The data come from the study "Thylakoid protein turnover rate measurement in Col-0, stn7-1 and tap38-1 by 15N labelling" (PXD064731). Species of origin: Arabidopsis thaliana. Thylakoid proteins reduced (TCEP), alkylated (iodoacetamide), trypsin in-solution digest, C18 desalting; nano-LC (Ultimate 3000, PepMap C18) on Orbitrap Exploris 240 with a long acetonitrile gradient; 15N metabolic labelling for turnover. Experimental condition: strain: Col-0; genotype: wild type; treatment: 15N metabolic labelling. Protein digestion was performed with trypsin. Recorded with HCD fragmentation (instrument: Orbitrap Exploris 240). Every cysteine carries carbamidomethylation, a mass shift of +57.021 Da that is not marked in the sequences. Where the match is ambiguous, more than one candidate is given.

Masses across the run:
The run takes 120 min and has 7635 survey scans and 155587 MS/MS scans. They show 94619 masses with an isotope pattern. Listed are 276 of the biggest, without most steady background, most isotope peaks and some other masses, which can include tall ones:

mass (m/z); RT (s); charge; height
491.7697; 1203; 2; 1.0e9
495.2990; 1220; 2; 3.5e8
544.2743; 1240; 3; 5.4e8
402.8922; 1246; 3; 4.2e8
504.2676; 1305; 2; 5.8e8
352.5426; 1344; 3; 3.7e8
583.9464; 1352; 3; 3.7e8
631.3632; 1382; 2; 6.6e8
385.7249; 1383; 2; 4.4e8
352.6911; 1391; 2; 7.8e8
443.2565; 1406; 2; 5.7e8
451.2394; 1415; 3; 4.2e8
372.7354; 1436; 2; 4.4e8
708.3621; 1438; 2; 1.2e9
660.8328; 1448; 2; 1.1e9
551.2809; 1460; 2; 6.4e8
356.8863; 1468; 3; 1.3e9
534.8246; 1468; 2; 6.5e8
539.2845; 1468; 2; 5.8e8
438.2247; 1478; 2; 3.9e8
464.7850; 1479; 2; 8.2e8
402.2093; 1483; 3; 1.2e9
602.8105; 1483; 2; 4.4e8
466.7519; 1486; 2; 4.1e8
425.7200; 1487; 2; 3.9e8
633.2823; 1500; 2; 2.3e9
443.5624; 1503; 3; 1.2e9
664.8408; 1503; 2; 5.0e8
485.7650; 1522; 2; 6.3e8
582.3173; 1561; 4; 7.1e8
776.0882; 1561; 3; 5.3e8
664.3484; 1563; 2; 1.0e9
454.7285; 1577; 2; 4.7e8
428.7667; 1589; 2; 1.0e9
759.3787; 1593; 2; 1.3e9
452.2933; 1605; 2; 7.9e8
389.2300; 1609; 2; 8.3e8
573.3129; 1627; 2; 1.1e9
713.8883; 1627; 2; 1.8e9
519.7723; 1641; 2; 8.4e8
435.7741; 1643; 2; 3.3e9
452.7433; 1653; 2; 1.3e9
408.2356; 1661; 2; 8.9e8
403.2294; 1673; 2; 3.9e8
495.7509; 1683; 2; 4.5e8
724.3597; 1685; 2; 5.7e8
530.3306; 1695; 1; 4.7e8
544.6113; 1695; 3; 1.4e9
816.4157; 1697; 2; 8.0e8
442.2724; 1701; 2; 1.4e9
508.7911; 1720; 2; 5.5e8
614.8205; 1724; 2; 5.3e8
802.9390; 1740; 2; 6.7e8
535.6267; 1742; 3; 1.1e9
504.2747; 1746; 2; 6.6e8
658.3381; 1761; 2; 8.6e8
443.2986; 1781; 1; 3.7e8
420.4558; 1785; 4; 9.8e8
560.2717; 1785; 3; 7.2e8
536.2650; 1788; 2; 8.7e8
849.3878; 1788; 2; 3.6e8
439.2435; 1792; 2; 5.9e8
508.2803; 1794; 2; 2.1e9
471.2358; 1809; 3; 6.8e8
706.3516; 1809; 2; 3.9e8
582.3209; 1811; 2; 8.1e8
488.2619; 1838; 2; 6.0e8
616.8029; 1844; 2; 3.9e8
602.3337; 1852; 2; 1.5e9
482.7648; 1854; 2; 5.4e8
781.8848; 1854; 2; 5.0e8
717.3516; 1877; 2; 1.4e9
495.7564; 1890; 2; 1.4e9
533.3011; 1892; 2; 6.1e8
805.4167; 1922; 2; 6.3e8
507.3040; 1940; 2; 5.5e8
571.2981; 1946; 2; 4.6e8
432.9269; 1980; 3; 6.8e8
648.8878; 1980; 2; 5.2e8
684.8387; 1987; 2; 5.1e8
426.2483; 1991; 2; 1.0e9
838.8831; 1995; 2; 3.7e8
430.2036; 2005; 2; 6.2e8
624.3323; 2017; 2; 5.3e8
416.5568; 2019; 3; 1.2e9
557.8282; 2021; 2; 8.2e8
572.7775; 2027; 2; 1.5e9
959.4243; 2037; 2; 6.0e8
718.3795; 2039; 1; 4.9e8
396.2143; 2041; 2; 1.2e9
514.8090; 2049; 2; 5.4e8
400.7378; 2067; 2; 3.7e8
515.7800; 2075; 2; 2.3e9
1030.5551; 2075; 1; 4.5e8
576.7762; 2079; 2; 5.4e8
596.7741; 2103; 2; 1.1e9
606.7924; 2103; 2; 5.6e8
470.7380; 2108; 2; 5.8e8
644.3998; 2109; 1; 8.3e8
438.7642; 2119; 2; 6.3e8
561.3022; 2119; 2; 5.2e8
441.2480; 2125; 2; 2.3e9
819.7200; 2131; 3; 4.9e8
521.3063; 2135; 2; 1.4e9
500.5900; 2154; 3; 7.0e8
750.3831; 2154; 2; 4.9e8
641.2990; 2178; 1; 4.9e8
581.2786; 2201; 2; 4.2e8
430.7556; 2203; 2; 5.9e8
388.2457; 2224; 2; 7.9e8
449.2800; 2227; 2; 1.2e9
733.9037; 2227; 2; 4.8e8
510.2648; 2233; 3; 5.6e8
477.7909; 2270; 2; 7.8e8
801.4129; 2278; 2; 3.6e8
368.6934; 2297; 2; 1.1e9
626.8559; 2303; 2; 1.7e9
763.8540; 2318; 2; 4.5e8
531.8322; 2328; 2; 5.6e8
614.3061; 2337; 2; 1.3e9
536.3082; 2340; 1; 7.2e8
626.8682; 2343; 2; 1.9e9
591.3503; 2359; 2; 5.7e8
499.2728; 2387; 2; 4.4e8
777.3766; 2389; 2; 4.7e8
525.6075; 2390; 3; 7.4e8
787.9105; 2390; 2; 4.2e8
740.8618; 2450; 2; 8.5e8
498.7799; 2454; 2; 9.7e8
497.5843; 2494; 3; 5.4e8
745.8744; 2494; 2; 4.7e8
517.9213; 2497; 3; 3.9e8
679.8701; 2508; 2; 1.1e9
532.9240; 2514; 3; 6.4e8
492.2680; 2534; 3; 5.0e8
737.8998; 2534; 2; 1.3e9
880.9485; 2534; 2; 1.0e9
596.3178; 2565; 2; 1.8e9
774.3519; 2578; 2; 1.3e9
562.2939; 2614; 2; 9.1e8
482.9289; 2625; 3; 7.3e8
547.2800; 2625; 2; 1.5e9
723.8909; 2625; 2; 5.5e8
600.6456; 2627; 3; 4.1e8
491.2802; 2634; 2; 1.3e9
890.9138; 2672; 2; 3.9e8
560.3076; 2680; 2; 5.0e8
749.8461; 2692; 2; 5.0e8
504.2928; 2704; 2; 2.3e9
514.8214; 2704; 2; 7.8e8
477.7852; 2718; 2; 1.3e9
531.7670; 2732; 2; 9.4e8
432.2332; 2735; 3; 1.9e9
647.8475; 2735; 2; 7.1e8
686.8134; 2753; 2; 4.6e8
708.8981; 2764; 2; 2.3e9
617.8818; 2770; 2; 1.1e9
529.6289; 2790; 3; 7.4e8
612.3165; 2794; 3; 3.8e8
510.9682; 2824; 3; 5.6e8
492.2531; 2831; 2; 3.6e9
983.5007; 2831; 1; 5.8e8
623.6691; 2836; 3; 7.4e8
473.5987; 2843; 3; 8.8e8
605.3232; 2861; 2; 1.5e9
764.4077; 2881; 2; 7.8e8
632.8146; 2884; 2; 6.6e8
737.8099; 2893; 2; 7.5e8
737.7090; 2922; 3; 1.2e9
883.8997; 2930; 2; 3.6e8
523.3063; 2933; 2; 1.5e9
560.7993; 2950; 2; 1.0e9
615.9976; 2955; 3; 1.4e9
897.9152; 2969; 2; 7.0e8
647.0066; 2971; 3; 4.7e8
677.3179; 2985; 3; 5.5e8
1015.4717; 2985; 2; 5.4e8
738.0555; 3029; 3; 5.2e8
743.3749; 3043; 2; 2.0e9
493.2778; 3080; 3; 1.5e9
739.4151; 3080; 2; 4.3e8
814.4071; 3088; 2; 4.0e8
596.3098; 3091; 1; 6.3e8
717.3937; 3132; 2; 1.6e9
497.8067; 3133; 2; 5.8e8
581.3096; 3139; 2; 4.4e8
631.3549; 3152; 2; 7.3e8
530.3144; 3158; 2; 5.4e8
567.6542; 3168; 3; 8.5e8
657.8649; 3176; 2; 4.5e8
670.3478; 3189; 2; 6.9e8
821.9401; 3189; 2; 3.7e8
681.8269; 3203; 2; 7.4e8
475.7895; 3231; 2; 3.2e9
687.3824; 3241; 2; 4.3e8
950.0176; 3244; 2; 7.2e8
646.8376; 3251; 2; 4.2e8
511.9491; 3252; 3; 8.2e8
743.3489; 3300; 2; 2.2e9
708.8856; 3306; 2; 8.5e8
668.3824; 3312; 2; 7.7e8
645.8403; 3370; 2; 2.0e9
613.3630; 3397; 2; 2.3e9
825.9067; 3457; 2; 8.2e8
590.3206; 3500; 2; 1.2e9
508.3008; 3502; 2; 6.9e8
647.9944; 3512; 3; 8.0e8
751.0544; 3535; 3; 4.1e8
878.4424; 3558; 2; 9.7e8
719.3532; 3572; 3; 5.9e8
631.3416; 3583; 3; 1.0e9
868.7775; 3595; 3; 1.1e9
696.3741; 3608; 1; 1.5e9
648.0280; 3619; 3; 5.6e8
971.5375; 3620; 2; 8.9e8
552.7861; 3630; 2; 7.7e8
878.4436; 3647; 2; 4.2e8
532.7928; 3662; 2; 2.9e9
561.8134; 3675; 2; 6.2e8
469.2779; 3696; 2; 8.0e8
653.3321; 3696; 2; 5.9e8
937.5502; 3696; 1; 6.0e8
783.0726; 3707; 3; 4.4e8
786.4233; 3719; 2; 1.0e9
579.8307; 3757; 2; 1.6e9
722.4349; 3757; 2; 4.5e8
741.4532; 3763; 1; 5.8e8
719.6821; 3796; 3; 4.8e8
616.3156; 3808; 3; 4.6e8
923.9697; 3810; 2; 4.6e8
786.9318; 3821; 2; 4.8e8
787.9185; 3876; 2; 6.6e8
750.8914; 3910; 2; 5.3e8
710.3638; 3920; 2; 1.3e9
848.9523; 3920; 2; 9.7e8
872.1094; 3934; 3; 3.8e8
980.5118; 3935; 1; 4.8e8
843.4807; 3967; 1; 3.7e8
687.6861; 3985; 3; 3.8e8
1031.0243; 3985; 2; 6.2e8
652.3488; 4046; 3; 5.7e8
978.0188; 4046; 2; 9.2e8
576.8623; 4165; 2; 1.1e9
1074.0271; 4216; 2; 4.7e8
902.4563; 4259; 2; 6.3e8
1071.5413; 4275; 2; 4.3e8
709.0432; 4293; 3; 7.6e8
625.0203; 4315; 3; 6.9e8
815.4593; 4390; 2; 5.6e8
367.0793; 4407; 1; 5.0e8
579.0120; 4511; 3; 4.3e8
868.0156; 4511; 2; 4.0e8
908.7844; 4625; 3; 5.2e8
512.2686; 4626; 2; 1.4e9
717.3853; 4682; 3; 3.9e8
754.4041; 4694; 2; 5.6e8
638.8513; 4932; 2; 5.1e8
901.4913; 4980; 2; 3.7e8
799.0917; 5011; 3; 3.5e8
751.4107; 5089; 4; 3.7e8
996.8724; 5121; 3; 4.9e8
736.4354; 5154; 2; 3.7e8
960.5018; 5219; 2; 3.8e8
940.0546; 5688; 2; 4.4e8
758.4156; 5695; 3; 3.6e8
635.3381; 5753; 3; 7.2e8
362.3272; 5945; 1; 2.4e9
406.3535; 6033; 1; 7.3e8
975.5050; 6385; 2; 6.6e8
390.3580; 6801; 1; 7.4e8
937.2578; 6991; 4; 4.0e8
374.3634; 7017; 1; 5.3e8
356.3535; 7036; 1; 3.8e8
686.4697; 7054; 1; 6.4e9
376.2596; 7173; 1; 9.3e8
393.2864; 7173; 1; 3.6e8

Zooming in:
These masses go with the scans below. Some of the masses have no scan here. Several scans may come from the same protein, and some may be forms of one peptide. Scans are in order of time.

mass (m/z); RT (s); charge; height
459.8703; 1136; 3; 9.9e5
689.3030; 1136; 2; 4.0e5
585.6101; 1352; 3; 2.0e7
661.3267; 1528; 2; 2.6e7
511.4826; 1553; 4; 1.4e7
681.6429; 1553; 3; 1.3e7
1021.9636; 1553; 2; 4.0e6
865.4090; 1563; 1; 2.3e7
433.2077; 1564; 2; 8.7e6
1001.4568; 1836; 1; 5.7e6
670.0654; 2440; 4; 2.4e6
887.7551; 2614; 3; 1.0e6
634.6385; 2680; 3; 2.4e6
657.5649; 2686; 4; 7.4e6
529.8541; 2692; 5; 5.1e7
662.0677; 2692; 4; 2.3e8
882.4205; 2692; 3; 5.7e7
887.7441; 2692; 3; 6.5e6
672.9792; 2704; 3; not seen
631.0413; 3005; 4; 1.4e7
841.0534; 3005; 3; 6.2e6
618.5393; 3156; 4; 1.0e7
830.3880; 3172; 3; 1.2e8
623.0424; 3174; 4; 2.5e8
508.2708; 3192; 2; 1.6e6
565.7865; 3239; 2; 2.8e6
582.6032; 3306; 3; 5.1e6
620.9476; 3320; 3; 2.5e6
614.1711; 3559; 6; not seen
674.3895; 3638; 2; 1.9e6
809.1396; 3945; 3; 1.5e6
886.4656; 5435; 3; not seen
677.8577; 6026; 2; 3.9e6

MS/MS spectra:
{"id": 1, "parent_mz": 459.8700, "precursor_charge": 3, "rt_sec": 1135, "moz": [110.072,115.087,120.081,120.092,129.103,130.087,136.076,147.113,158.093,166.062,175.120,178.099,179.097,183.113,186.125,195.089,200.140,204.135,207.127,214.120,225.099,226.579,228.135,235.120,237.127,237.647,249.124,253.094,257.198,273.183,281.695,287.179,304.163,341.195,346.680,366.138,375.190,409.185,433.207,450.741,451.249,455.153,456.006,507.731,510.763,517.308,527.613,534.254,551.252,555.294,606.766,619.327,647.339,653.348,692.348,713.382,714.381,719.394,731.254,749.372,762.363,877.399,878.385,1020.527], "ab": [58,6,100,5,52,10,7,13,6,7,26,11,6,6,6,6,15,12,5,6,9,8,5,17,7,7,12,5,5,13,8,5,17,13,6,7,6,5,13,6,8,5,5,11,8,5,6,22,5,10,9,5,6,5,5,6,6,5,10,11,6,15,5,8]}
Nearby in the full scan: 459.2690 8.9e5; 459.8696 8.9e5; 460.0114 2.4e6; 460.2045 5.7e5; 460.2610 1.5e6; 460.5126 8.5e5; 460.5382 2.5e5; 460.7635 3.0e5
Matched peaks: 175.12: y1; 304.16: y2; 433.21: y3; 534.25: y4; 647.34: y5; 762.36: y6; 877.40: y7; 507.73: y8^2; 551.25: y9^2; 366.14: b6^2; 158.09: y1-NH3; 606.77: y10-H2O^2; 249.12: a2; 225.10: internal SH; 253.09: internal HD; 455.15: internal SHDD; 110.07: imm(H); 120.08: imm(F)
Best candidate: FESHDDITEER
Reliability: very strong, 99%
Next best: nothing close

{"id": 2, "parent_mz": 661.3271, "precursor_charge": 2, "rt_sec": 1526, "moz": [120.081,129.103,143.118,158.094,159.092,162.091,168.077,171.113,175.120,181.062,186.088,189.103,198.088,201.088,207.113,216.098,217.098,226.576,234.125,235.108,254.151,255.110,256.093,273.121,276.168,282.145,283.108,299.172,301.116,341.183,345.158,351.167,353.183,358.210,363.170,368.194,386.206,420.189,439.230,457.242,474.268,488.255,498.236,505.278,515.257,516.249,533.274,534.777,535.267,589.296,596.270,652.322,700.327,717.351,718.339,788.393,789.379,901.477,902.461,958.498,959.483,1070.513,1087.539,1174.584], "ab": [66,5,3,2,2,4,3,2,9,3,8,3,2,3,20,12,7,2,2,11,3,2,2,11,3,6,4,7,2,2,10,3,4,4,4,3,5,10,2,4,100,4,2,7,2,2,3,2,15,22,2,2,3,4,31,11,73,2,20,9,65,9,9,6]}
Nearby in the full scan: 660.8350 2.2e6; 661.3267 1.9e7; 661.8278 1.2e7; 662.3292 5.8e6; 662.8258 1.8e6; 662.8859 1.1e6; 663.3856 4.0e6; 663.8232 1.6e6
Matched peaks: 175.12: y1; 276.17: y2; 474.27: y4; 589.30: y5; 718.34: y6; 789.38: y7; 902.46: y8; 959.48: y9; 1087.54: y10; 1174.58: y11; 235.11: b2; 363.17: b3; 420.19: b4; 533.27: b5; 158.09: y1-NH3; 457.24: y4-NH3; 700.33: y6-H2O; 1070.51: y10-NH3; 535.27: y10-H2O^2; 217.10: b2-H2O; 345.16: b3-H2O; 516.25: b5-NH3; 207.11: a2; 505.28: a5; 652.32: p-H2O^2; 143.12: internal GL-CO; 171.11: internal GL; 186.09: internal QG; 198.09: internal SQ-H2O; 201.09: internal AQ(deam); 216.10: internal SQ; 255.11: internal SQG-H2O; 273.12: internal SQG; 299.17: internal QGL; 386.21: internal SQGL; 120.08: imm(F)
Best candidate: FSQGLAQ(deam)DPTTR
Reliability: very strong, 99%
Next best: nothing close

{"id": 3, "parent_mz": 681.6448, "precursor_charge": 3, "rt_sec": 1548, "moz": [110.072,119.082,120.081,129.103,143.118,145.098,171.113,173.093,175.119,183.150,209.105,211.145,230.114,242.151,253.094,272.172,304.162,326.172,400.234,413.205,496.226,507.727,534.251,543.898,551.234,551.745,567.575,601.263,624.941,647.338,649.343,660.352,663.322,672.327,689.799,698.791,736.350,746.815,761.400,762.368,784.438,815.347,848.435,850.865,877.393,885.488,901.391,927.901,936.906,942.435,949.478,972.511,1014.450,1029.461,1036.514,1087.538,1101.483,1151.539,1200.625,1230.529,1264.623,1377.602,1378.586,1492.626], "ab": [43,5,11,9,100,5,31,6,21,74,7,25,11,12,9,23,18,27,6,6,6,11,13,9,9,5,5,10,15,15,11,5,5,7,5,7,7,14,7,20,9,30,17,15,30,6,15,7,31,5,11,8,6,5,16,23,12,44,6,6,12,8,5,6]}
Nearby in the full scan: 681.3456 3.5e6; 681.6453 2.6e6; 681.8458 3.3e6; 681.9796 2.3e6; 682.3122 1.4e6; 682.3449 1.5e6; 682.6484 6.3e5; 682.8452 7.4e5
Against scan 1, the neutral mass is about 665.32 Da heavier. Recurring here: scan 1's y1, y2, y4, y5, y6, y7 and y8^2. Shifted by that mass, divided by the ion's charge: that scan's b6^2 to 698.79 (b13^2 here).
Matched peaks: 175.12: y1; 304.16: y2; 534.25: y4; 647.34: y5; 762.37: y6; 877.39: y7; 1014.45: y8; 507.73: y8^2; 1101.48: y9; 1230.53: y10; 1377.60: y11; 1492.63: y12; 746.82: y12^2; 815.35: y13^2; 850.87: y14^2; 901.39: y15^2; 601.26: y15^3; 936.91: y16^2; 624.94: y16^3; 171.11: b2; 242.15: b3; 942.44: b9; 1029.46: b10; 698.79: b13^2; 927.90: y16-H2O^2; 143.12: a2; 145.10: internal AT-CO; 173.09: internal AT; 209.11: internal AH; 253.09: internal HD; 110.07: imm(H); 120.08: imm(F)
Best candidate: GIATAHDFESHDDITEER
Reliability: very strong, 99%
Next best: nothing close

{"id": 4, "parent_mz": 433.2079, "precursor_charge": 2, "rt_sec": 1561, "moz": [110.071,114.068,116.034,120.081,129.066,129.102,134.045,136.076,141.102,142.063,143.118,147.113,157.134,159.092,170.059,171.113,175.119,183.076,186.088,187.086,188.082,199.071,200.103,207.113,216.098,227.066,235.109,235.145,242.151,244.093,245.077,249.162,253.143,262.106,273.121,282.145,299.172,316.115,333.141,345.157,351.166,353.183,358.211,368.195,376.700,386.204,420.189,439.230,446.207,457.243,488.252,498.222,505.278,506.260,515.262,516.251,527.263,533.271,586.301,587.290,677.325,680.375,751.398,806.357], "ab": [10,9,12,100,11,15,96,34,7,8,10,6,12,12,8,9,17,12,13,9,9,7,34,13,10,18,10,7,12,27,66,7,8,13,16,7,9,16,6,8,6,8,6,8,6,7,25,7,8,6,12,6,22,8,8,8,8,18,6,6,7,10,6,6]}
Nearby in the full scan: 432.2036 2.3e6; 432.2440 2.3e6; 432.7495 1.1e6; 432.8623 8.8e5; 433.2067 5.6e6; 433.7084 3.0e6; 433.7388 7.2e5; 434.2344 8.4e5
Relative to scan 2, the neutral mass is about 456.24 Da lighter. Recurring here: scan 2's b2, b4 and b5. Moved by the same mass: that scan's y6 to 262.11 (y2 here), y7 to 333.14 (y3 here).
Matched peaks: 134.05: y1; 262.11: y2; 333.14: y3; 235.11: b2; 420.19: b4; 533.27: b5; 116.03: y1-H2O; 244.09: y2-H2O; 245.08: y2-NH3; 316.12: y3-NH3; 345.16: b3-H2O; 515.26: b5-H2O; 516.25: b5-NH3; 586.30: b6-H2O; 587.29: b6-NH3; 207.11: a2; 505.28: a5; 143.12: internal GL-CO; 171.11: internal GL; 186.09: internal QG; 200.10: internal AQ; 216.10: internal SQ; 242.15: internal GLA; 273.12: internal SQG; 299.17: internal QGL; 386.20: internal SQGL; 120.08: imm(F)
Best candidate: FSQGLAQD
Reliability: very strong, 99%
Next best: nothing close

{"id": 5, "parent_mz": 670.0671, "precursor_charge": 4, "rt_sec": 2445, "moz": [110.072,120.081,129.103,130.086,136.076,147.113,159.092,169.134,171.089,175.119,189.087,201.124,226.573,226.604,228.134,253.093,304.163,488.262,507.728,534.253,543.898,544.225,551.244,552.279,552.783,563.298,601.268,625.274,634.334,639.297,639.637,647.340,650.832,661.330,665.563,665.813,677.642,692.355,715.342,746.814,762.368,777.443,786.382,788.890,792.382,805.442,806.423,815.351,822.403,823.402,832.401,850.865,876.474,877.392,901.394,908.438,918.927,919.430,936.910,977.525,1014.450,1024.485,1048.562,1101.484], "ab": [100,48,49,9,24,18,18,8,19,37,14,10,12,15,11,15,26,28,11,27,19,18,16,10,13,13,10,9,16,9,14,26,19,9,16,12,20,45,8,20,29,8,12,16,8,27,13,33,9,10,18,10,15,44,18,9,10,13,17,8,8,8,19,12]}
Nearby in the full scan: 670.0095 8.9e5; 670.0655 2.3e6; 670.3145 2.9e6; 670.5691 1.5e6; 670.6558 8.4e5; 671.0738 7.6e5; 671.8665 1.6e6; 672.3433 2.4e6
Relative to scan 3, this peptide measures about 634.33 Da heavier. Recurring here: that scan's y8^2, y9, y12^2, y13^2, y14^2, y15^2, y15^3 and y16^2. Shifted by that mass: scan 3's b2 to 805.44 (b6 here), b3 to 876.47 (b7 here).
Matched peaks: 175.12: y1; 304.16: y2; 534.25: y4; 647.34: y5; 762.37: y6; 877.39: y7; 1014.45: y8; 507.73: y8^2; 1101.48: y9; 551.24: y9^2; 746.81: y12^2; 815.35: y13^2; 543.90: y13^3; 850.87: y14^2; 901.39: y15^2; 601.27: y15^3; 936.91: y16^2; 488.26: b3; 692.36: b5; 805.44: b6; 876.47: b7; 977.53: b8; 1048.56: b9; 650.83: b11^2; 788.89: b13^2; 832.40: b14^2; 639.30: b16^3; 677.64: b17^3; 715.34: b18^3; 823.40: b14-H2O^2; 777.44: a6; 665.56: p-H2O^4; 665.81: p-NH3^4; 253.09: internal HD; 110.07: imm(H); 120.08: imm(F); 159.09: imm(W); 639.64: b16^3 M+1
Best candidate: RIW(diox)FGIATAHDFESHDDITEER
Reliability: strong, 85%
Next best: something else [very weak, 15%]

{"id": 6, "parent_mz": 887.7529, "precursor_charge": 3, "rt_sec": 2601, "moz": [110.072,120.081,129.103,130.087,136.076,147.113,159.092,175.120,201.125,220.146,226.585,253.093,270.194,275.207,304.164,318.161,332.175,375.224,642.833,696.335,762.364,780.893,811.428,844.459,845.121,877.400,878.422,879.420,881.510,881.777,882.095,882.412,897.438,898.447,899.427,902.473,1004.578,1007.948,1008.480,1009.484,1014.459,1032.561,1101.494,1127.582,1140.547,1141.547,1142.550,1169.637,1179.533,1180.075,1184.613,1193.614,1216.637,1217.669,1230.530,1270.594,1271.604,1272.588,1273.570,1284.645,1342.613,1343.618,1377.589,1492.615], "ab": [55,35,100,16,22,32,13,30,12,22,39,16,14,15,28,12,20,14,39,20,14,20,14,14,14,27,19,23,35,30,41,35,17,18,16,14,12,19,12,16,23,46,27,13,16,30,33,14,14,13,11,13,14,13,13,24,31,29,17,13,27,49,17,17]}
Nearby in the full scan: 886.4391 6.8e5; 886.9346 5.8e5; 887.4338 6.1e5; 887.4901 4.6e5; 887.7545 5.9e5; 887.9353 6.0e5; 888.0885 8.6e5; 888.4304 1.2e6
Against scan 5, the neutral mass is about 16.00 Da lighter. Shared peaks include scan 5's y1, y2, y6, y7, y8 and y9. Shifted by that mass, divided by the ion's charge: scan 5's b9 to 1032.56, b11^2 to 642.83, b13^2 to 780.89.
Matched peaks: 175.12: y1; 304.16: y2; 762.36: y6; 877.40: y7; 1014.46: y8; 1101.49: y9; 1230.53: y10; 1377.59: y11; 1492.62: y12; 270.19: b2; 1032.56: b9; 1169.64: b10; 1284.65: b11; 642.83: b11^2; 780.89: b13^2; 1007.95: b17^2; 1179.53: b20^2; 1004.58: a9; 882.10: p-NH3^3; 110.07: imm(H); 120.08: imm(F); 159.09: imm(W)
Best candidate: RIW(ox)FGIATAHDFESHDDITEER
Reliability: moderate, 65%
Next best: something else [very weak, 35%]

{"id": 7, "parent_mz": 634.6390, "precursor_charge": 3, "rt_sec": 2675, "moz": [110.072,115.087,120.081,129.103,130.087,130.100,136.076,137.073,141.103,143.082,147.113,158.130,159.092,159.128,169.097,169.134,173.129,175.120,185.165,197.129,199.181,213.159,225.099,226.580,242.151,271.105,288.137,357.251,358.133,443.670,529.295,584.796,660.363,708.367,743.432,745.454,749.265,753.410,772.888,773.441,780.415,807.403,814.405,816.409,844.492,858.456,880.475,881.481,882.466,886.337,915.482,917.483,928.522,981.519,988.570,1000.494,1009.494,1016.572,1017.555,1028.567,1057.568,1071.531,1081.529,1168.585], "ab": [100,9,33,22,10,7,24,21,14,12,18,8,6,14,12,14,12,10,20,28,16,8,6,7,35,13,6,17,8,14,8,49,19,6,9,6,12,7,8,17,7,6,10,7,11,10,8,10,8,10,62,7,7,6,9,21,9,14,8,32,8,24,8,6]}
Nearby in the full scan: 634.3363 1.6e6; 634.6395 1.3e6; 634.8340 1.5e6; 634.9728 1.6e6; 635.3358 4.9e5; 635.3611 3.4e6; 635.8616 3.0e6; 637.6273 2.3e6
Matched peaks: 271.11: y2; 358.13: y3; 749.27: y6; 886.34: y7; 443.67: y7^2; 660.36: b5; 773.44: b6; 844.49: b7; 1016.57: b9; 708.37: b12^2; 772.89: b13^2; 816.41: b14^2; 928.52: b8-NH3; 807.40: b14-H2O^2; 745.45: a6; 988.57: a9; 242.15: internal GIA; 110.07: imm(H); 120.08: imm(F); 159.09: imm(W)
Best candidate: RIWFGIATAHDFESHD
Reliability: very strong, 99%
Next best: nothing close

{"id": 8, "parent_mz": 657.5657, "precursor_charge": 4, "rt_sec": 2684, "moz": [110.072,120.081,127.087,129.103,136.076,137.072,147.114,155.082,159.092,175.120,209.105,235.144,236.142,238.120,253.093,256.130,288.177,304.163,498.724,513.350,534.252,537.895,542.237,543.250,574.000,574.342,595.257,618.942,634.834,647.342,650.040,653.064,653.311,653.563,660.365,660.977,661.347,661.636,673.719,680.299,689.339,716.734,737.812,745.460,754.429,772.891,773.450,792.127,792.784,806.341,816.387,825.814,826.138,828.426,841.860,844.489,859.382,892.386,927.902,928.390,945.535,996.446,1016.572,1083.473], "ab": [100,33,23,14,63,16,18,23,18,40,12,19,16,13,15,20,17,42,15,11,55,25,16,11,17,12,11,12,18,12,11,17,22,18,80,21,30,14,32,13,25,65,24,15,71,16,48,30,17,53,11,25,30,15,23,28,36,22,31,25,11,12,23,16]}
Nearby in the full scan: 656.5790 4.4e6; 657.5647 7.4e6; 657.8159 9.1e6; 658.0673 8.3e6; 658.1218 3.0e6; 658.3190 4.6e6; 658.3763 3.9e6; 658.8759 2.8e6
Matched peaks: 175.12: y1; 304.16: y2; 534.25: y4; 647.34: y5; 859.38: y7; 996.45: y8; 498.72: y8^2; 1083.47: y9; 542.24: y9^2; 680.30: y11^2; 737.81: y12^2; 806.34: y13^2; 537.90: y13^3; 841.86: y14^2; 892.39: y15^2; 595.26: y15^3; 927.90: y16^2; 618.94: y16^3; 660.37: b5; 773.45: b6; 844.49: b7; 945.54: b8; 1016.57: b9; 634.83: b11^2; 772.89: b13^2; 660.98: b17^3; 127.09: b2-NH3^2; 745.46: a6; 653.06: p-H2O^4; 653.31: p-NH3^4; 209.11: internal AH; 253.09: internal HD; 110.07: imm(H); 120.08: imm(F); 159.09: imm(W); 653.56: p-NH3^4 M+1
Best candidate: RIWFGIATAHDFESHD(-h2o)DITEER
Reliability: weak, 45%
Next best: RIWFGIATAHDFESHDD(-h2o)ITEER [weak, 45%]
The doubt is over which residue is modified.

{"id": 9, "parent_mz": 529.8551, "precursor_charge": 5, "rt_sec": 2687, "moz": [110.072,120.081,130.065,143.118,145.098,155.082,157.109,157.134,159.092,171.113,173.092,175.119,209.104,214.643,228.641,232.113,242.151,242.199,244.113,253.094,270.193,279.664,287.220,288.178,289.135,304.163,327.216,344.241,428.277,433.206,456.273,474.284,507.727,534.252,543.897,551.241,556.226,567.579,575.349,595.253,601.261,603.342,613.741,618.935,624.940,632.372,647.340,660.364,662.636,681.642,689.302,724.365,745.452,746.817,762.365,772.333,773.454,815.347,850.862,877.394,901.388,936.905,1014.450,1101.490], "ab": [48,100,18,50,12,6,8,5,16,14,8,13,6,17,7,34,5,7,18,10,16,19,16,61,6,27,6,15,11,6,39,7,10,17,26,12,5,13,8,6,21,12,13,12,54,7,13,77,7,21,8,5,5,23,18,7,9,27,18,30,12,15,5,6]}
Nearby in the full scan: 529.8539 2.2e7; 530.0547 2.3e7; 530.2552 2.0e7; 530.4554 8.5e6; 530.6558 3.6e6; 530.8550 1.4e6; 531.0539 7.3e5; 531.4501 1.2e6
Against scan 5, this peptide measures about 32.00 Da lighter. Shared peaks include that scan's y9^2, y12^2, y13^2, y13^3, y14^2, y15^2, y15^3 and y16^2. Shifted by that mass: scan 5's b3 to 456.27, b5 to 660.36, b6 to 773.45.
Matched peaks: 175.12: y1; 304.16: y2; 433.21: y3; 534.25: y4; 647.34: y5; 762.37: y6; 877.39: y7; 1014.45: y8; 507.73: y8^2; 1101.49: y9; 551.24: y9^2; 689.30: y11^2; 746.82: y12^2; 815.35: y13^2; 543.90: y13^3; 850.86: y14^2; 567.58: y14^3; 901.39: y15^2; 601.26: y15^3; 936.91: y16^2; 624.94: y16^3; 662.64: y17^3; 681.64: y18^3; 270.19: b2; 456.27: b3; 228.64: b3^2; 603.34: b4; 660.36: b5; 773.45: b6; 157.11: y1-H2O; 242.20: a2; 428.28: a3; 575.35: a4; 632.37: a5; 745.45: a6; 143.12: internal GI-CO; 145.10: internal AT-CO; 155.08: internal AT-H2O; 171.11: internal GI; 173.09: internal AT; 209.10: internal AH; 242.15: internal GIA; 253.09: internal HD; 110.07: imm(H); 120.08: imm(F); 159.09: imm(W)
Best candidate: RIWFGIATAHDFESHDDITEER
Reliability: very strong, 99%
Next best: nothing close

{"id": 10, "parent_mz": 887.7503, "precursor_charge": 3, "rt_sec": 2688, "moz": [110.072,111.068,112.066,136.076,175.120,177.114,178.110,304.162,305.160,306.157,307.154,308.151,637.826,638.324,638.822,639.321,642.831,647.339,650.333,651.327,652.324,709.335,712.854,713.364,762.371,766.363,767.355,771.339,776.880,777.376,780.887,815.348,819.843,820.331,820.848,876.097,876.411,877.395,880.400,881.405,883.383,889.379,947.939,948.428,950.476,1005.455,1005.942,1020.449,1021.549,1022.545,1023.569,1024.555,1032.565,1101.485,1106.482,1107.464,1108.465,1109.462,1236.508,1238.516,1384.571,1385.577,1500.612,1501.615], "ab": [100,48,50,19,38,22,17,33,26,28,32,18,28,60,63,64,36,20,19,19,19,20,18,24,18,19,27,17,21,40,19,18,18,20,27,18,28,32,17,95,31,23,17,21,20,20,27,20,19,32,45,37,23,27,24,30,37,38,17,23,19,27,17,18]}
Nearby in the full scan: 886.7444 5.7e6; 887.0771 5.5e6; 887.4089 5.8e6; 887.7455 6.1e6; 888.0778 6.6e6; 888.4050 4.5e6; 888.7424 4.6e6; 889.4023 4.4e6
Matched peaks: 175.12: y1; 304.16: y2; 647.34: y5; 762.37: y6; 877.40: y7; 1101.49: y9; 815.35: y13^2; 1032.57: b9; 642.83: b11^2; 780.89: b13^2; 110.07: imm(H)
Best candidate: RIW(ox)FGIATAHDFESHDDITEER
Reliability: very weak, 35%
Next best: something else [moderate, 65%]

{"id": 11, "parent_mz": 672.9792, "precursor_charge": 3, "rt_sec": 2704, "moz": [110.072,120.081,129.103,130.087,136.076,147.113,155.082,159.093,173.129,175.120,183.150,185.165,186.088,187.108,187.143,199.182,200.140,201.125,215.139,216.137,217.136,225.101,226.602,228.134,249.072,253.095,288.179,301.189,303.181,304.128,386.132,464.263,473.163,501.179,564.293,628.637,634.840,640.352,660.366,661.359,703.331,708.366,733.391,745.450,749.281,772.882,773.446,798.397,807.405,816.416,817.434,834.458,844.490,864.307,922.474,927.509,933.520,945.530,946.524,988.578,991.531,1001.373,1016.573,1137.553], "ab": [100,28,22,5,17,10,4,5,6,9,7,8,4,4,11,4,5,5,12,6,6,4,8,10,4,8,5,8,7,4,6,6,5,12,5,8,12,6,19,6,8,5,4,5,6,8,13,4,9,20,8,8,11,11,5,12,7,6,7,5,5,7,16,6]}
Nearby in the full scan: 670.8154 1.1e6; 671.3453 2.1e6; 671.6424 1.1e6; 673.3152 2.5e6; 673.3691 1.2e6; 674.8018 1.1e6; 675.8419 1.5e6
Relative to scan 7, the neutral mass is about 115.02 Da heavier. The peaks in common include scan 7's b5, b6, b7, b9, b12^2, b13^2 and b14^2. Shifted by that mass, divided by the ion's charge: scan 7's y2 to 386.13 (y3 here), y3 to 473.16 (y4 here), y7 to 1001.37 (y8 here), y7^2 to 501.18 (y8^2 here).
Matched peaks: 249.07: y2; 386.13: y3; 473.16: y4; 749.28: y6; 864.31: y7; 1001.37: y8; 501.18: y8^2; 660.37: b5; 773.45: b6; 844.49: b7; 945.53: b8; 1016.57: b9; 634.84: b11^2; 708.37: b12^2; 772.88: b13^2; 816.42: b14^2; 927.51: b8-H2O; 464.26: b8-H2O^2; 807.41: b14-H2O^2; 745.45: a6; 988.58: a9; 225.10: internal SH; 253.10: internal HD; 110.07: imm(H); 120.08: imm(F); 159.09: imm(W)
Best candidate: RIWFGIATAHDFESHDD
Reliability: very strong, 99%
Next best: nothing close

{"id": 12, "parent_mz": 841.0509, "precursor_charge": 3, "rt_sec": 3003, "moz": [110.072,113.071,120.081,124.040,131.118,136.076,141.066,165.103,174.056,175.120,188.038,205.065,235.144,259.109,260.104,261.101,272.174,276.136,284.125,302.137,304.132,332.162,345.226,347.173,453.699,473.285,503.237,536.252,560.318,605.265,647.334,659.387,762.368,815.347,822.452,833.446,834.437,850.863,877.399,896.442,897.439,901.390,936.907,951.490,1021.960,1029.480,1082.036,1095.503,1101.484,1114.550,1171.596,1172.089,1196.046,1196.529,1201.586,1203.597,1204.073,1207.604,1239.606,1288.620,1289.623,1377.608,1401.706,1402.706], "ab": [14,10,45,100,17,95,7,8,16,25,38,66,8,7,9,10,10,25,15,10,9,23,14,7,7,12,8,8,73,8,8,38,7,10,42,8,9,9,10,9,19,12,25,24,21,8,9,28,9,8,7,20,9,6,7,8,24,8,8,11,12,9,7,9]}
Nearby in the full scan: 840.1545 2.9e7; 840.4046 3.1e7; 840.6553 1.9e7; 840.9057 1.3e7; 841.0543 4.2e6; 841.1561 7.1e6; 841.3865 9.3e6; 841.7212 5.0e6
Relative to scan 5, the neutral mass is about 156.11 Da lighter. Shared peaks include that scan's y5, y6, y7, y9, y13^2, y14^2, y15^2 and y16^2. Shifted by that mass: scan 5's b3 to 332.16 (b2 here), b5 to 536.25 (b4 here).
Matched peaks: 175.12: y1; 647.33: y5; 762.37: y6; 877.40: y7; 1101.48: y9; 1377.61: y11; 815.35: y13^2; 850.86: y14^2; 901.39: y15^2; 936.91: y16^2; 1021.96: y18^2; 1095.50: y19^2; 332.16: b2; 536.25: b4; 110.07: imm(H); 120.08: imm(F)
Best candidate: IW(diox)FGIATAHDFESHDDITEER
Reliability: strong, 90%
Next best: nothing close

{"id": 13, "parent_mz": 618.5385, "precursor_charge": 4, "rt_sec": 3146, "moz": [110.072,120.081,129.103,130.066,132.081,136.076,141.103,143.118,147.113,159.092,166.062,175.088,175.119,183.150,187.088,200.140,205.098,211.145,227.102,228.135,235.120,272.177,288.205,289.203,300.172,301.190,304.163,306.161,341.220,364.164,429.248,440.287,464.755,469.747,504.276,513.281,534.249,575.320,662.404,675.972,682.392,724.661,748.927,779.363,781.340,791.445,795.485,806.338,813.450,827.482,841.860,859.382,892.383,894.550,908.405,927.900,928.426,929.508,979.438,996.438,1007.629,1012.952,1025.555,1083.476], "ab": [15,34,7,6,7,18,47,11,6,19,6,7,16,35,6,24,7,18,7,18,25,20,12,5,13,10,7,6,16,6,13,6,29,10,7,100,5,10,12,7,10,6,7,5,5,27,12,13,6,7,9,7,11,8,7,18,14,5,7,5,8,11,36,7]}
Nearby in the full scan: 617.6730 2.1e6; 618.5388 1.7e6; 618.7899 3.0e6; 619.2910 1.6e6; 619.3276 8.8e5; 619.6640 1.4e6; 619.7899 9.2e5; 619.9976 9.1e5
Matched peaks: 175.12: y1; 304.16: y2; 534.25: y4; 859.38: y7; 996.44: y8; 1083.48: y9; 806.34: y13^2; 841.86: y14^2; 892.38: y15^2; 927.90: y16^2; 1012.95: y18^2; 724.66: y19^3; 300.17: b2; 272.18: a2; 110.07: imm(H); 120.08: imm(F); 159.09: imm(W)
Best candidate: IWFGIATAHDFESHD(-h2o)DITEER
Reliability: weak, 40%
Next best: IWFGIATAHDFESHDD(-h2o)ITEER [weak, 40%]; something else [very weak, 20%]
The doubt is over which residue is modified.

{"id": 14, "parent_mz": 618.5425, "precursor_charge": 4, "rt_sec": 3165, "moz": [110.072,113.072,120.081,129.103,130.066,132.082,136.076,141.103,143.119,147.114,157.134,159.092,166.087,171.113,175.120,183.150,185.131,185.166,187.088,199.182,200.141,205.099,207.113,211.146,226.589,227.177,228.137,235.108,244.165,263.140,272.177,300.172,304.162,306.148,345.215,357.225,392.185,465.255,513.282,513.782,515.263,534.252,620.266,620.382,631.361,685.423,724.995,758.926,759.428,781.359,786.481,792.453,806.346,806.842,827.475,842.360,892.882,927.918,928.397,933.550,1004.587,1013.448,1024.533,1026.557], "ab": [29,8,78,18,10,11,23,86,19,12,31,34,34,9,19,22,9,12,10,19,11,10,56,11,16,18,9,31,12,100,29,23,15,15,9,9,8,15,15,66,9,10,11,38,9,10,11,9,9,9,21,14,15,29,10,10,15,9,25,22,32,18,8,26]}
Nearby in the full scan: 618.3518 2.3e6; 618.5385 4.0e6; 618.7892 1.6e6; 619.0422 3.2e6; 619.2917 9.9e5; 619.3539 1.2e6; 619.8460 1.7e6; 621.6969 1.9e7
Matched peaks: 175.12: y1; 304.16: y2; 534.25: y4; 806.35: y13^2; 300.17: b2; 842.36: y7-NH3; 272.18: a2; 110.07: imm(H); 120.08: imm(F); 159.09: imm(W)
Best candidate: IWFGIATAHDFESHD(-h2o)DITEER
Reliability: very weak, 15%
Next best: IWFGIATAHDFESHDD(-h2o)ITEER [very weak, 15%]; IWFGIATAHD(-h2o)FESHDDITEER [very weak, 5%]; something else [moderate, 65%]
The doubt is over which residue is modified.

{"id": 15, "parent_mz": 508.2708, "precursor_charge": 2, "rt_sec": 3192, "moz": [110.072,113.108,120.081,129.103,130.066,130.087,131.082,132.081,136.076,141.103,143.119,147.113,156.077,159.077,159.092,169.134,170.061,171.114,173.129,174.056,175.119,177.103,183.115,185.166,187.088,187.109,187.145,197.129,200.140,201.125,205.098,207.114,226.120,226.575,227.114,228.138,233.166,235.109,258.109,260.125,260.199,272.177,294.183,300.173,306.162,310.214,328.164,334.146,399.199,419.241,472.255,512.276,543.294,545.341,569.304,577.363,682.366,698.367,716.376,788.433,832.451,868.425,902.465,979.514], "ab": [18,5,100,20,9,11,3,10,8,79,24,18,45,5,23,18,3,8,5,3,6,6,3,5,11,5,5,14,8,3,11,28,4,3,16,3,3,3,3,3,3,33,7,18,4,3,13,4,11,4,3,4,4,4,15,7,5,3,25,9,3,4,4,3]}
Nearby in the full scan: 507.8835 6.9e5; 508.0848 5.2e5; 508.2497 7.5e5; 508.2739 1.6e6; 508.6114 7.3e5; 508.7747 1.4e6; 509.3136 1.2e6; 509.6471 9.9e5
Matched peaks: 156.08: y1; 227.11: y2; 328.16: y3; 399.20: y4; 512.28: y5; 569.30: y6; 716.38: y7; 902.47: y8; 300.17: b2; 698.37: y7-H2O; 272.18: a2; 419.24: a3; 143.12: internal GI-CO; 171.11: internal GI; 177.10: internal FG-CO; 205.10: internal FG; 110.07: imm(H); 120.08: imm(F); 159.09: imm(W)
Best candidate: IWFGIATAH
Reliability: very strong, 99%
Next best: nothing close

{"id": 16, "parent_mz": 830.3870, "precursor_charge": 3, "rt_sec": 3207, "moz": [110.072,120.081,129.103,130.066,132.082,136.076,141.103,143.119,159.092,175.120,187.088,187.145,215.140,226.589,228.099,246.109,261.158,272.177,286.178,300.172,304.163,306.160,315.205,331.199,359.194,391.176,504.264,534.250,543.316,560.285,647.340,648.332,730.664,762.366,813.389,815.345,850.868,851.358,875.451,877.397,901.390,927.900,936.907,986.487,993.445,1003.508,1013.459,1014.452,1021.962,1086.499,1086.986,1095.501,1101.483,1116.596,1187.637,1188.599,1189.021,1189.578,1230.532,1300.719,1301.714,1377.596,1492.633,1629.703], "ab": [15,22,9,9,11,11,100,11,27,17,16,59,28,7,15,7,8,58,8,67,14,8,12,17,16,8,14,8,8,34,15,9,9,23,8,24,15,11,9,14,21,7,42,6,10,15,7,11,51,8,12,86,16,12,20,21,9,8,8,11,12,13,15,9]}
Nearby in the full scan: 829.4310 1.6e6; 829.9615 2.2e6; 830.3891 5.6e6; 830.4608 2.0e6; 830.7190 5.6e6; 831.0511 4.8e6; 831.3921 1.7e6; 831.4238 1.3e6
Against scan 12, the neutral mass is about 31.99 Da lighter. Shared peaks include that scan's y9, y11, y13^2, y14^2, y15^2, y16^2, y18^2 and y19^2. Shifted by that mass: scan 12's b2 to 300.17, b4 to 504.26.
Matched peaks: 175.12: y1; 304.16: y2; 534.25: y4; 647.34: y5; 762.37: y6; 877.40: y7; 1014.45: y8; 1101.48: y9; 1230.53: y10; 1377.60: y11; 1492.63: y12; 1629.70: y13; 815.35: y13^2; 850.87: y14^2; 901.39: y15^2; 936.91: y16^2; 993.45: y17^2; 1021.96: y18^2; 1095.50: y19^2; 730.66: y19^3; 300.17: b2; 504.26: b4; 927.90: y16-H2O^2; 1013.46: y18-NH3^2; 1086.50: y19-H2O^2; 1086.99: y19-NH3^2; 272.18: a2; 187.15: internal IT-CO; 215.14: internal IT; 286.18: internal IAT; 391.18: internal WFG; 110.07: imm(H); 120.08: imm(F); 159.09: imm(W)
Best candidate: IWFGIATAHDFESHDDITEER
Reliability: very strong, 99%
Next best: nothing close
Probable second peptide in the scan: STGIIAIQLNSGDELK, 2+, precursor 829.96. Ions: 246.11: b3; 359.19: b4; 543.32: b6; 875.45: y8; 1003.51: y9; 1116.60: y10; 1187.64: y11; 1300.72: y12

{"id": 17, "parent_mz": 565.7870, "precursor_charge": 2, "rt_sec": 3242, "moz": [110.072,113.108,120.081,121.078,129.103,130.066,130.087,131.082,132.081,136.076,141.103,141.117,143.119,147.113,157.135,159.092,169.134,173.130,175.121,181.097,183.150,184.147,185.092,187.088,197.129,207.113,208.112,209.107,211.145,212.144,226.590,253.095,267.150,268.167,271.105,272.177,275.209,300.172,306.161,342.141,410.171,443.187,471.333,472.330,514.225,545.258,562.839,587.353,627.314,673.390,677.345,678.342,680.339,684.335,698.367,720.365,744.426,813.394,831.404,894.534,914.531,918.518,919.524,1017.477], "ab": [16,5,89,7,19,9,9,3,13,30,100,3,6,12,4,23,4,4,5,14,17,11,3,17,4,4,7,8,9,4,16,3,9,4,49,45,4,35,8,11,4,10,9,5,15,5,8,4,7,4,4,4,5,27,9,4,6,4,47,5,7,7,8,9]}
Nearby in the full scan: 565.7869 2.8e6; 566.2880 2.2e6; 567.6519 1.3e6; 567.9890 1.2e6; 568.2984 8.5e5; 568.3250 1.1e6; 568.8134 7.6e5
Relative to scan 15, this peptide measures about 115.03 Da heavier. The peaks in common include scan 15's b2. Shifted by that mass: that scan's y1 to 271.11 (y2 here), y2 to 342.14 (y3 here), y3 to 443.19 (y4 here), y4 to 514.23 (y5 here), y5 to 627.31 (y6 here).
Matched peaks: 271.11: y2; 342.14: y3; 443.19: y4; 514.23: y5; 627.31: y6; 684.34: y7; 831.40: y8; 1017.48: y9; 300.17: b2; 253.10: y2-H2O; 813.39: y8-H2O; 272.18: a2; 110.07: imm(H); 120.08: imm(F); 159.09: imm(W)
Best candidate: IWFGIATAHD
Reliability: very strong, 99%
Next best: nothing close

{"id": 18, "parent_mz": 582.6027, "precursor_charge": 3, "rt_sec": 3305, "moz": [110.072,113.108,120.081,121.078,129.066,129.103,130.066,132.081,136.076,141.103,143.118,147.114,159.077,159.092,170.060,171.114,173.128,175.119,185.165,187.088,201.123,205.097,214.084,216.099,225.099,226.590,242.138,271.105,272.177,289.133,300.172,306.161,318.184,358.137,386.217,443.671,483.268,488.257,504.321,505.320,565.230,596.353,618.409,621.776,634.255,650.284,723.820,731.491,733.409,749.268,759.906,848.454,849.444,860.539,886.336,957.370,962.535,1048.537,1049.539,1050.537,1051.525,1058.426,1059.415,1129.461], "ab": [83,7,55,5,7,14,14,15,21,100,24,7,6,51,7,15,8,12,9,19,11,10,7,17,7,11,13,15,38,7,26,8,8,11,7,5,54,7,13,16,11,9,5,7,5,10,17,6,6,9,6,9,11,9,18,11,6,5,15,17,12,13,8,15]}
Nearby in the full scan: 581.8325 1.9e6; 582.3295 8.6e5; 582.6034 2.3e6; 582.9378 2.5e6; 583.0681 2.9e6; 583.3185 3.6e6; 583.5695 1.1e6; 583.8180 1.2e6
Against scan 7, the neutral mass is about 156.11 Da lighter. Recurring here: scan 7's y2, y3, y6, y7 and y7^2.
Matched peaks: 271.11: y2; 358.14: y3; 634.26: y5; 749.27: y6; 886.34: y7; 443.67: y7^2; 957.37: y8; 1058.43: y9; 1129.46: y10; 565.23: y10^2; 621.78: y11^2; 650.28: y12^2; 723.82: y13^2; 300.17: b2; 272.18: a2; 318.18: internal FGI; 110.07: imm(H); 120.08: imm(F); 159.09: imm(W)
Best candidate: IWFGIATAHDFESHD
Reliability: very strong, 99%
Next best: nothing close

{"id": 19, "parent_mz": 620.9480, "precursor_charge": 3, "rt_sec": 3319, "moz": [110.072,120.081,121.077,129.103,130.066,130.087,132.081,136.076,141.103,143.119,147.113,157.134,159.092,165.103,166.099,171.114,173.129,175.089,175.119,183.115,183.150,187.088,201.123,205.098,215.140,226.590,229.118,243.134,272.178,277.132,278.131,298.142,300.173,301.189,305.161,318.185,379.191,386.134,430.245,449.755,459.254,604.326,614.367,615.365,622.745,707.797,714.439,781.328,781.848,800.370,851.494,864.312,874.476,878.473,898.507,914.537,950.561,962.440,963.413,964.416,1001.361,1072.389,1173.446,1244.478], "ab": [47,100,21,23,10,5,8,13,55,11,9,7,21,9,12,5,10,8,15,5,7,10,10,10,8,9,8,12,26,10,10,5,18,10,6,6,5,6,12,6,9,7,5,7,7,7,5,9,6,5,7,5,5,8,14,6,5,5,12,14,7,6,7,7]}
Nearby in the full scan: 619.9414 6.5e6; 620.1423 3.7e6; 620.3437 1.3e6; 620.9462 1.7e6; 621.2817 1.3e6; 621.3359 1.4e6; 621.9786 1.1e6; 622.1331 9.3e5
Against scan 18, the neutral mass is about 115.04 Da heavier. Recurring here: that scan's b2. Moved by the same mass: that scan's y2 to 386.13 (y3 here), y6 to 864.31 (y7 here), y7 to 1001.36 (y8 here), y8 to 1072.39 (y9 here), y9 to 1173.45 (y10 here).
Matched peaks: 386.13: y3; 864.31: y7; 1001.36: y8; 1072.39: y9; 1173.45: y10; 1244.48: y11; 622.75: y11^2; 707.80: y13^2; 781.33: y14^2; 300.17: b2; 272.18: a2; 110.07: imm(H); 120.08: imm(F); 159.09: imm(W)
Best candidate: IWFGIATAHDFESHDD
Reliability: strong, 95%
Next best: nothing close

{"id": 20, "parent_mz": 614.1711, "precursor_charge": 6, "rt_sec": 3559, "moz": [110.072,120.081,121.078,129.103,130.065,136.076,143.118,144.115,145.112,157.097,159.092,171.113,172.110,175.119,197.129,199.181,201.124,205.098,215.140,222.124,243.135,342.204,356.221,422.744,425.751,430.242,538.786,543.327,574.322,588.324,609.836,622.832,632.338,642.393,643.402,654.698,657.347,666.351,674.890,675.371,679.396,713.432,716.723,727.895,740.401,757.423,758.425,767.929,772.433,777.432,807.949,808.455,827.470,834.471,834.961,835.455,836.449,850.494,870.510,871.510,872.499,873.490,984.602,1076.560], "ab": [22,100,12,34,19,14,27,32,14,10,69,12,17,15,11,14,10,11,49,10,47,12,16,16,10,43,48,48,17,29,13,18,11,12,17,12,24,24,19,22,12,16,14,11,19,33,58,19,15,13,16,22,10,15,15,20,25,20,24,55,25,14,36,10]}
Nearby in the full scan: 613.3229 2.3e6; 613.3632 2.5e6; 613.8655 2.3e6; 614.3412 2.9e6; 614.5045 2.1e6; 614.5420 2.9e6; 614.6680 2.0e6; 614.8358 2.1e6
Matched peaks: 175.12: y1; 1076.56: b10; 538.79: b10^2; 588.32: b11^2; 767.93: y14-H2O^2; 622.83: b12-H2O^2; 666.35: b13-H2O^2; 110.07: imm(H); 120.08: imm(F); 136.08: imm(Y); 159.09: imm(W)
Best candidate: LNHHLSGLFGVSSLAWTGHLVHVAIPASRGQYVR
Reliability: weak, 60%
Next best: something else [weak, 40%]
Probable second peptide in the scan: EIIIDVPLASR, 2+, precursor 613.36. Ions: 243.14: b2; 356.22: b3; 543.33: y5; 642.39: y6; 757.42: y7; 870.51: y8

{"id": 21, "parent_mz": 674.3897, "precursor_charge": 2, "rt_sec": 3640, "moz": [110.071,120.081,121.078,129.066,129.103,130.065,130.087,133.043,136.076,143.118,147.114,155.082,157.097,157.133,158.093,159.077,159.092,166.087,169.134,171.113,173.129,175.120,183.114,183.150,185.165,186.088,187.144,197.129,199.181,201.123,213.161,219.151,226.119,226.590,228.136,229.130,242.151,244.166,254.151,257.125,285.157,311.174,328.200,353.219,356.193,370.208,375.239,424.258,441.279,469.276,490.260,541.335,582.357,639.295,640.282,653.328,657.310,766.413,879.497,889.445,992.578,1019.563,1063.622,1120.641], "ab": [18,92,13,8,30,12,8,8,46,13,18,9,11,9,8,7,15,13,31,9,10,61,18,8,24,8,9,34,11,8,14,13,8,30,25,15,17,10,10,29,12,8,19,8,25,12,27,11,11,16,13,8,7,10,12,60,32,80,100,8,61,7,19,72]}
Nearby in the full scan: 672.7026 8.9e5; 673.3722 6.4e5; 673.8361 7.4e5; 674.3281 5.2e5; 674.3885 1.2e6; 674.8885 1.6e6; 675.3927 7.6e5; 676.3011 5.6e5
Matched peaks: 175.12: y1; 375.24: y3; 490.26: y4; 653.33: y5; 766.41: y6; 879.50: y7; 992.58: y8; 1063.62: y9; 1120.64: y10; 129.07: b2; 228.14: b3; 285.16: b4; 356.19: b5; 469.28: b6; 582.36: b7; 158.09: y1-NH3; 328.20: a5; 129.10: internal VG-CO; 143.12: internal AV-CO; 157.10: internal VG; 171.11: internal AV; 173.13: internal VT-CO; 183.11: internal VT-H2O; 201.12: internal VT; 242.15: internal GAL; 136.08: imm(Y)
Best candidate: GAVGALLIYDVTR
Reliability: very strong, 99%
Next best: nothing close

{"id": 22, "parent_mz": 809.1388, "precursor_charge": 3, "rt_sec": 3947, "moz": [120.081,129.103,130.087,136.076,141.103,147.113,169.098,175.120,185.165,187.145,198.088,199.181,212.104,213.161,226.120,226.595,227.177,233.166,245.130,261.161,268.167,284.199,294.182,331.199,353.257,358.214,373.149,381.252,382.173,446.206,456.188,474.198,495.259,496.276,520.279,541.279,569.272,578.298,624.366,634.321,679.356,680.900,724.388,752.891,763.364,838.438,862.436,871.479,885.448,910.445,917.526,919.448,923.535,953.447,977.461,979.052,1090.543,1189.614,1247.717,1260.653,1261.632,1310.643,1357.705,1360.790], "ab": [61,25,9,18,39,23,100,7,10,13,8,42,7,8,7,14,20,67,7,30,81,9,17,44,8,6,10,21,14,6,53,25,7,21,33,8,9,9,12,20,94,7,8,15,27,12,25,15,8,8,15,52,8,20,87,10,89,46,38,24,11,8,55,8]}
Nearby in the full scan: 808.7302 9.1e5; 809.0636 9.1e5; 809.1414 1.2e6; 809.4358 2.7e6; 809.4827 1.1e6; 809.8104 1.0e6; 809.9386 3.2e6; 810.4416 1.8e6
Matched peaks: 147.11: y1; 331.20: y3; 923.54: y8; 1247.72: y11; 624.37: y11^2; 1360.79: y12; 680.90: y12^2; 871.48: y17^2; 227.18: b2; 284.20: b3; 129.10: y1-H2O; 130.09: y1-NH3; 199.18: a2
Best candidate: LLGSVTIAN(-nh3)GGVLPNIHQTLLPSK
Reliability: very weak, 35%
Next best: something else [moderate, 65%]

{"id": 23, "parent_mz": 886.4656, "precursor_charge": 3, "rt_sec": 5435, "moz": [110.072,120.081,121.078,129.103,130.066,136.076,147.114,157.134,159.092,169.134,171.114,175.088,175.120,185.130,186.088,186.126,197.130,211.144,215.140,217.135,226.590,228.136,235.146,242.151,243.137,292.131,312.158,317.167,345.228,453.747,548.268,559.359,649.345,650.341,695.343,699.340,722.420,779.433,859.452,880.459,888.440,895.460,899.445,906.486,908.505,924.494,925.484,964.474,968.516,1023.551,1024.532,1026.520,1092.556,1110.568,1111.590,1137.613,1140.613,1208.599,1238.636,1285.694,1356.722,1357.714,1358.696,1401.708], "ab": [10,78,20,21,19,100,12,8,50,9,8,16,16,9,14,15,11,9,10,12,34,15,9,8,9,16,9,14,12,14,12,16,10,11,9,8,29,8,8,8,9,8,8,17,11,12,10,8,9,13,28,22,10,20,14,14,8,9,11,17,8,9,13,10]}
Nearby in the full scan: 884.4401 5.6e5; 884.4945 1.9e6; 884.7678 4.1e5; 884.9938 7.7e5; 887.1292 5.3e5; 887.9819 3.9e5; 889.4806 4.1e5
Matched peaks: 175.12: y1; 345.23: y3; 559.36: y5; 722.42: y6; 924.49: y7; 1110.57: y8; 1238.64: y9; 1401.71: y10; 186.09: b3; 779.43: b9; 906.49: y7-H2O; 453.75: y7-H2O^2; 1092.56: y8-H2O; 880.46: p-H2O^3; 242.15: internal GAL; 136.08: imm(Y); 159.09: imm(W)
Best candidate: GGALGPVNIAYSGVYQWW(ox)YTIGLR
Reliability: very weak, 30%
Next best: GGALGPVNIAYSGVYQW(ox)WYTIGLR [very weak, 10%]; something else [weak, 60%]
The doubt is over which residue is modified.

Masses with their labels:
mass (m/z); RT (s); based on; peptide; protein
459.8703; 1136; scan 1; FESHDDITEER; psaB
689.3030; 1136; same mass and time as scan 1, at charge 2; FESHDDITEER; psaB
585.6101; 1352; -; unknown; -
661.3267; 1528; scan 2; FSQGLAQ(deam)DPTTR; psaB
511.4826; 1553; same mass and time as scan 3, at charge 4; GIATAHDFESHDDITEER; psaB
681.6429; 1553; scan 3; GIATAHDFESHDDITEER; psaB
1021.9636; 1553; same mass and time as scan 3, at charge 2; GIATAHDFESHDDITEER; psaB
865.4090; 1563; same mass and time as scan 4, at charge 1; FSQGLAQD; psaB
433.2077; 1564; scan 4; FSQGLAQD; psaB
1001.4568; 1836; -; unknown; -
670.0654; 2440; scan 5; RIW(diox)FGIATAHDFESHDDITEER; psaB
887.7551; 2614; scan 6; RIW(ox)FGIATAHDFESHDDITEER (uncertain); psaB, if the peptide is right
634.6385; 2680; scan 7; RIWFGIATAHDFESHD; psaB
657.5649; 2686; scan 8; RIWFGIATAHDFESHD(-h2o)DITEER (site uncertain); psaB
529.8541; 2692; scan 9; RIWFGIATAHDFESHDDITEER; psaB
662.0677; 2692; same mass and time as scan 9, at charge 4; RIWFGIATAHDFESHDDITEER; psaB
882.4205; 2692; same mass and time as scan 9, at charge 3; RIWFGIATAHDFESHDDITEER; psaB
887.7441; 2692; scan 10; RIW(ox)FGIATAHDFESHDDITEER (only a guess); psaB, if the peptide is right
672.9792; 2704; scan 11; RIWFGIATAHDFESHDD; psaB
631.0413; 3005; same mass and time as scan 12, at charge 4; IW(diox)FGIATAHDFESHDDITEER; psaB
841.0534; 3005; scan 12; IW(diox)FGIATAHDFESHDDITEER; psaB
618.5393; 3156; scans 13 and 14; IWFGIATAHDFESHD(-h2o)DITEER (site uncertain); psaB
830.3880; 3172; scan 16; IWFGIATAHDFESHDDITEER; psaB
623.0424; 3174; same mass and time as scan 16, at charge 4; IWFGIATAHDFESHDDITEER; psaB
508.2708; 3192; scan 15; IWFGIATAH; psaB
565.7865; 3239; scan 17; IWFGIATAHD; psaB
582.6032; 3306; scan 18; IWFGIATAHDFESHD; psaB
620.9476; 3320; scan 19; IWFGIATAHDFESHDD; psaB
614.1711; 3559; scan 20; LNHHLSGLFGVSSLAWTGHLVHVAIPASRGQYVR (uncertain); a variant or close relative of psaB, if the peptide is right
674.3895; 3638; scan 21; GAVGALLIYDVTR; RABA1A
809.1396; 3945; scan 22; LLGSVTIAN(-nh3)GGVLPNIHQTLLPSK (only a guess); At1g08880 (or a close relative), if the peptide is right
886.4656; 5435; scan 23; GGALGPVNIAYSGVYQWW(ox)YTIGLR (only a guess); psaB, if the peptide is right
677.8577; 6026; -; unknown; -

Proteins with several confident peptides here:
- Scans 1, 2, 3, 4, 5, 7, 8, 9, 11, 12, 13, 15, 16, 17, 18 and 19: 12 peptides of Photosystem I P700 chlorophyll a apoprotein A2 (psaB, P56767). These scans cover residues 8-41 of its 734 residues. Scans 6, 10, 14, 20 and 23 may belong here too.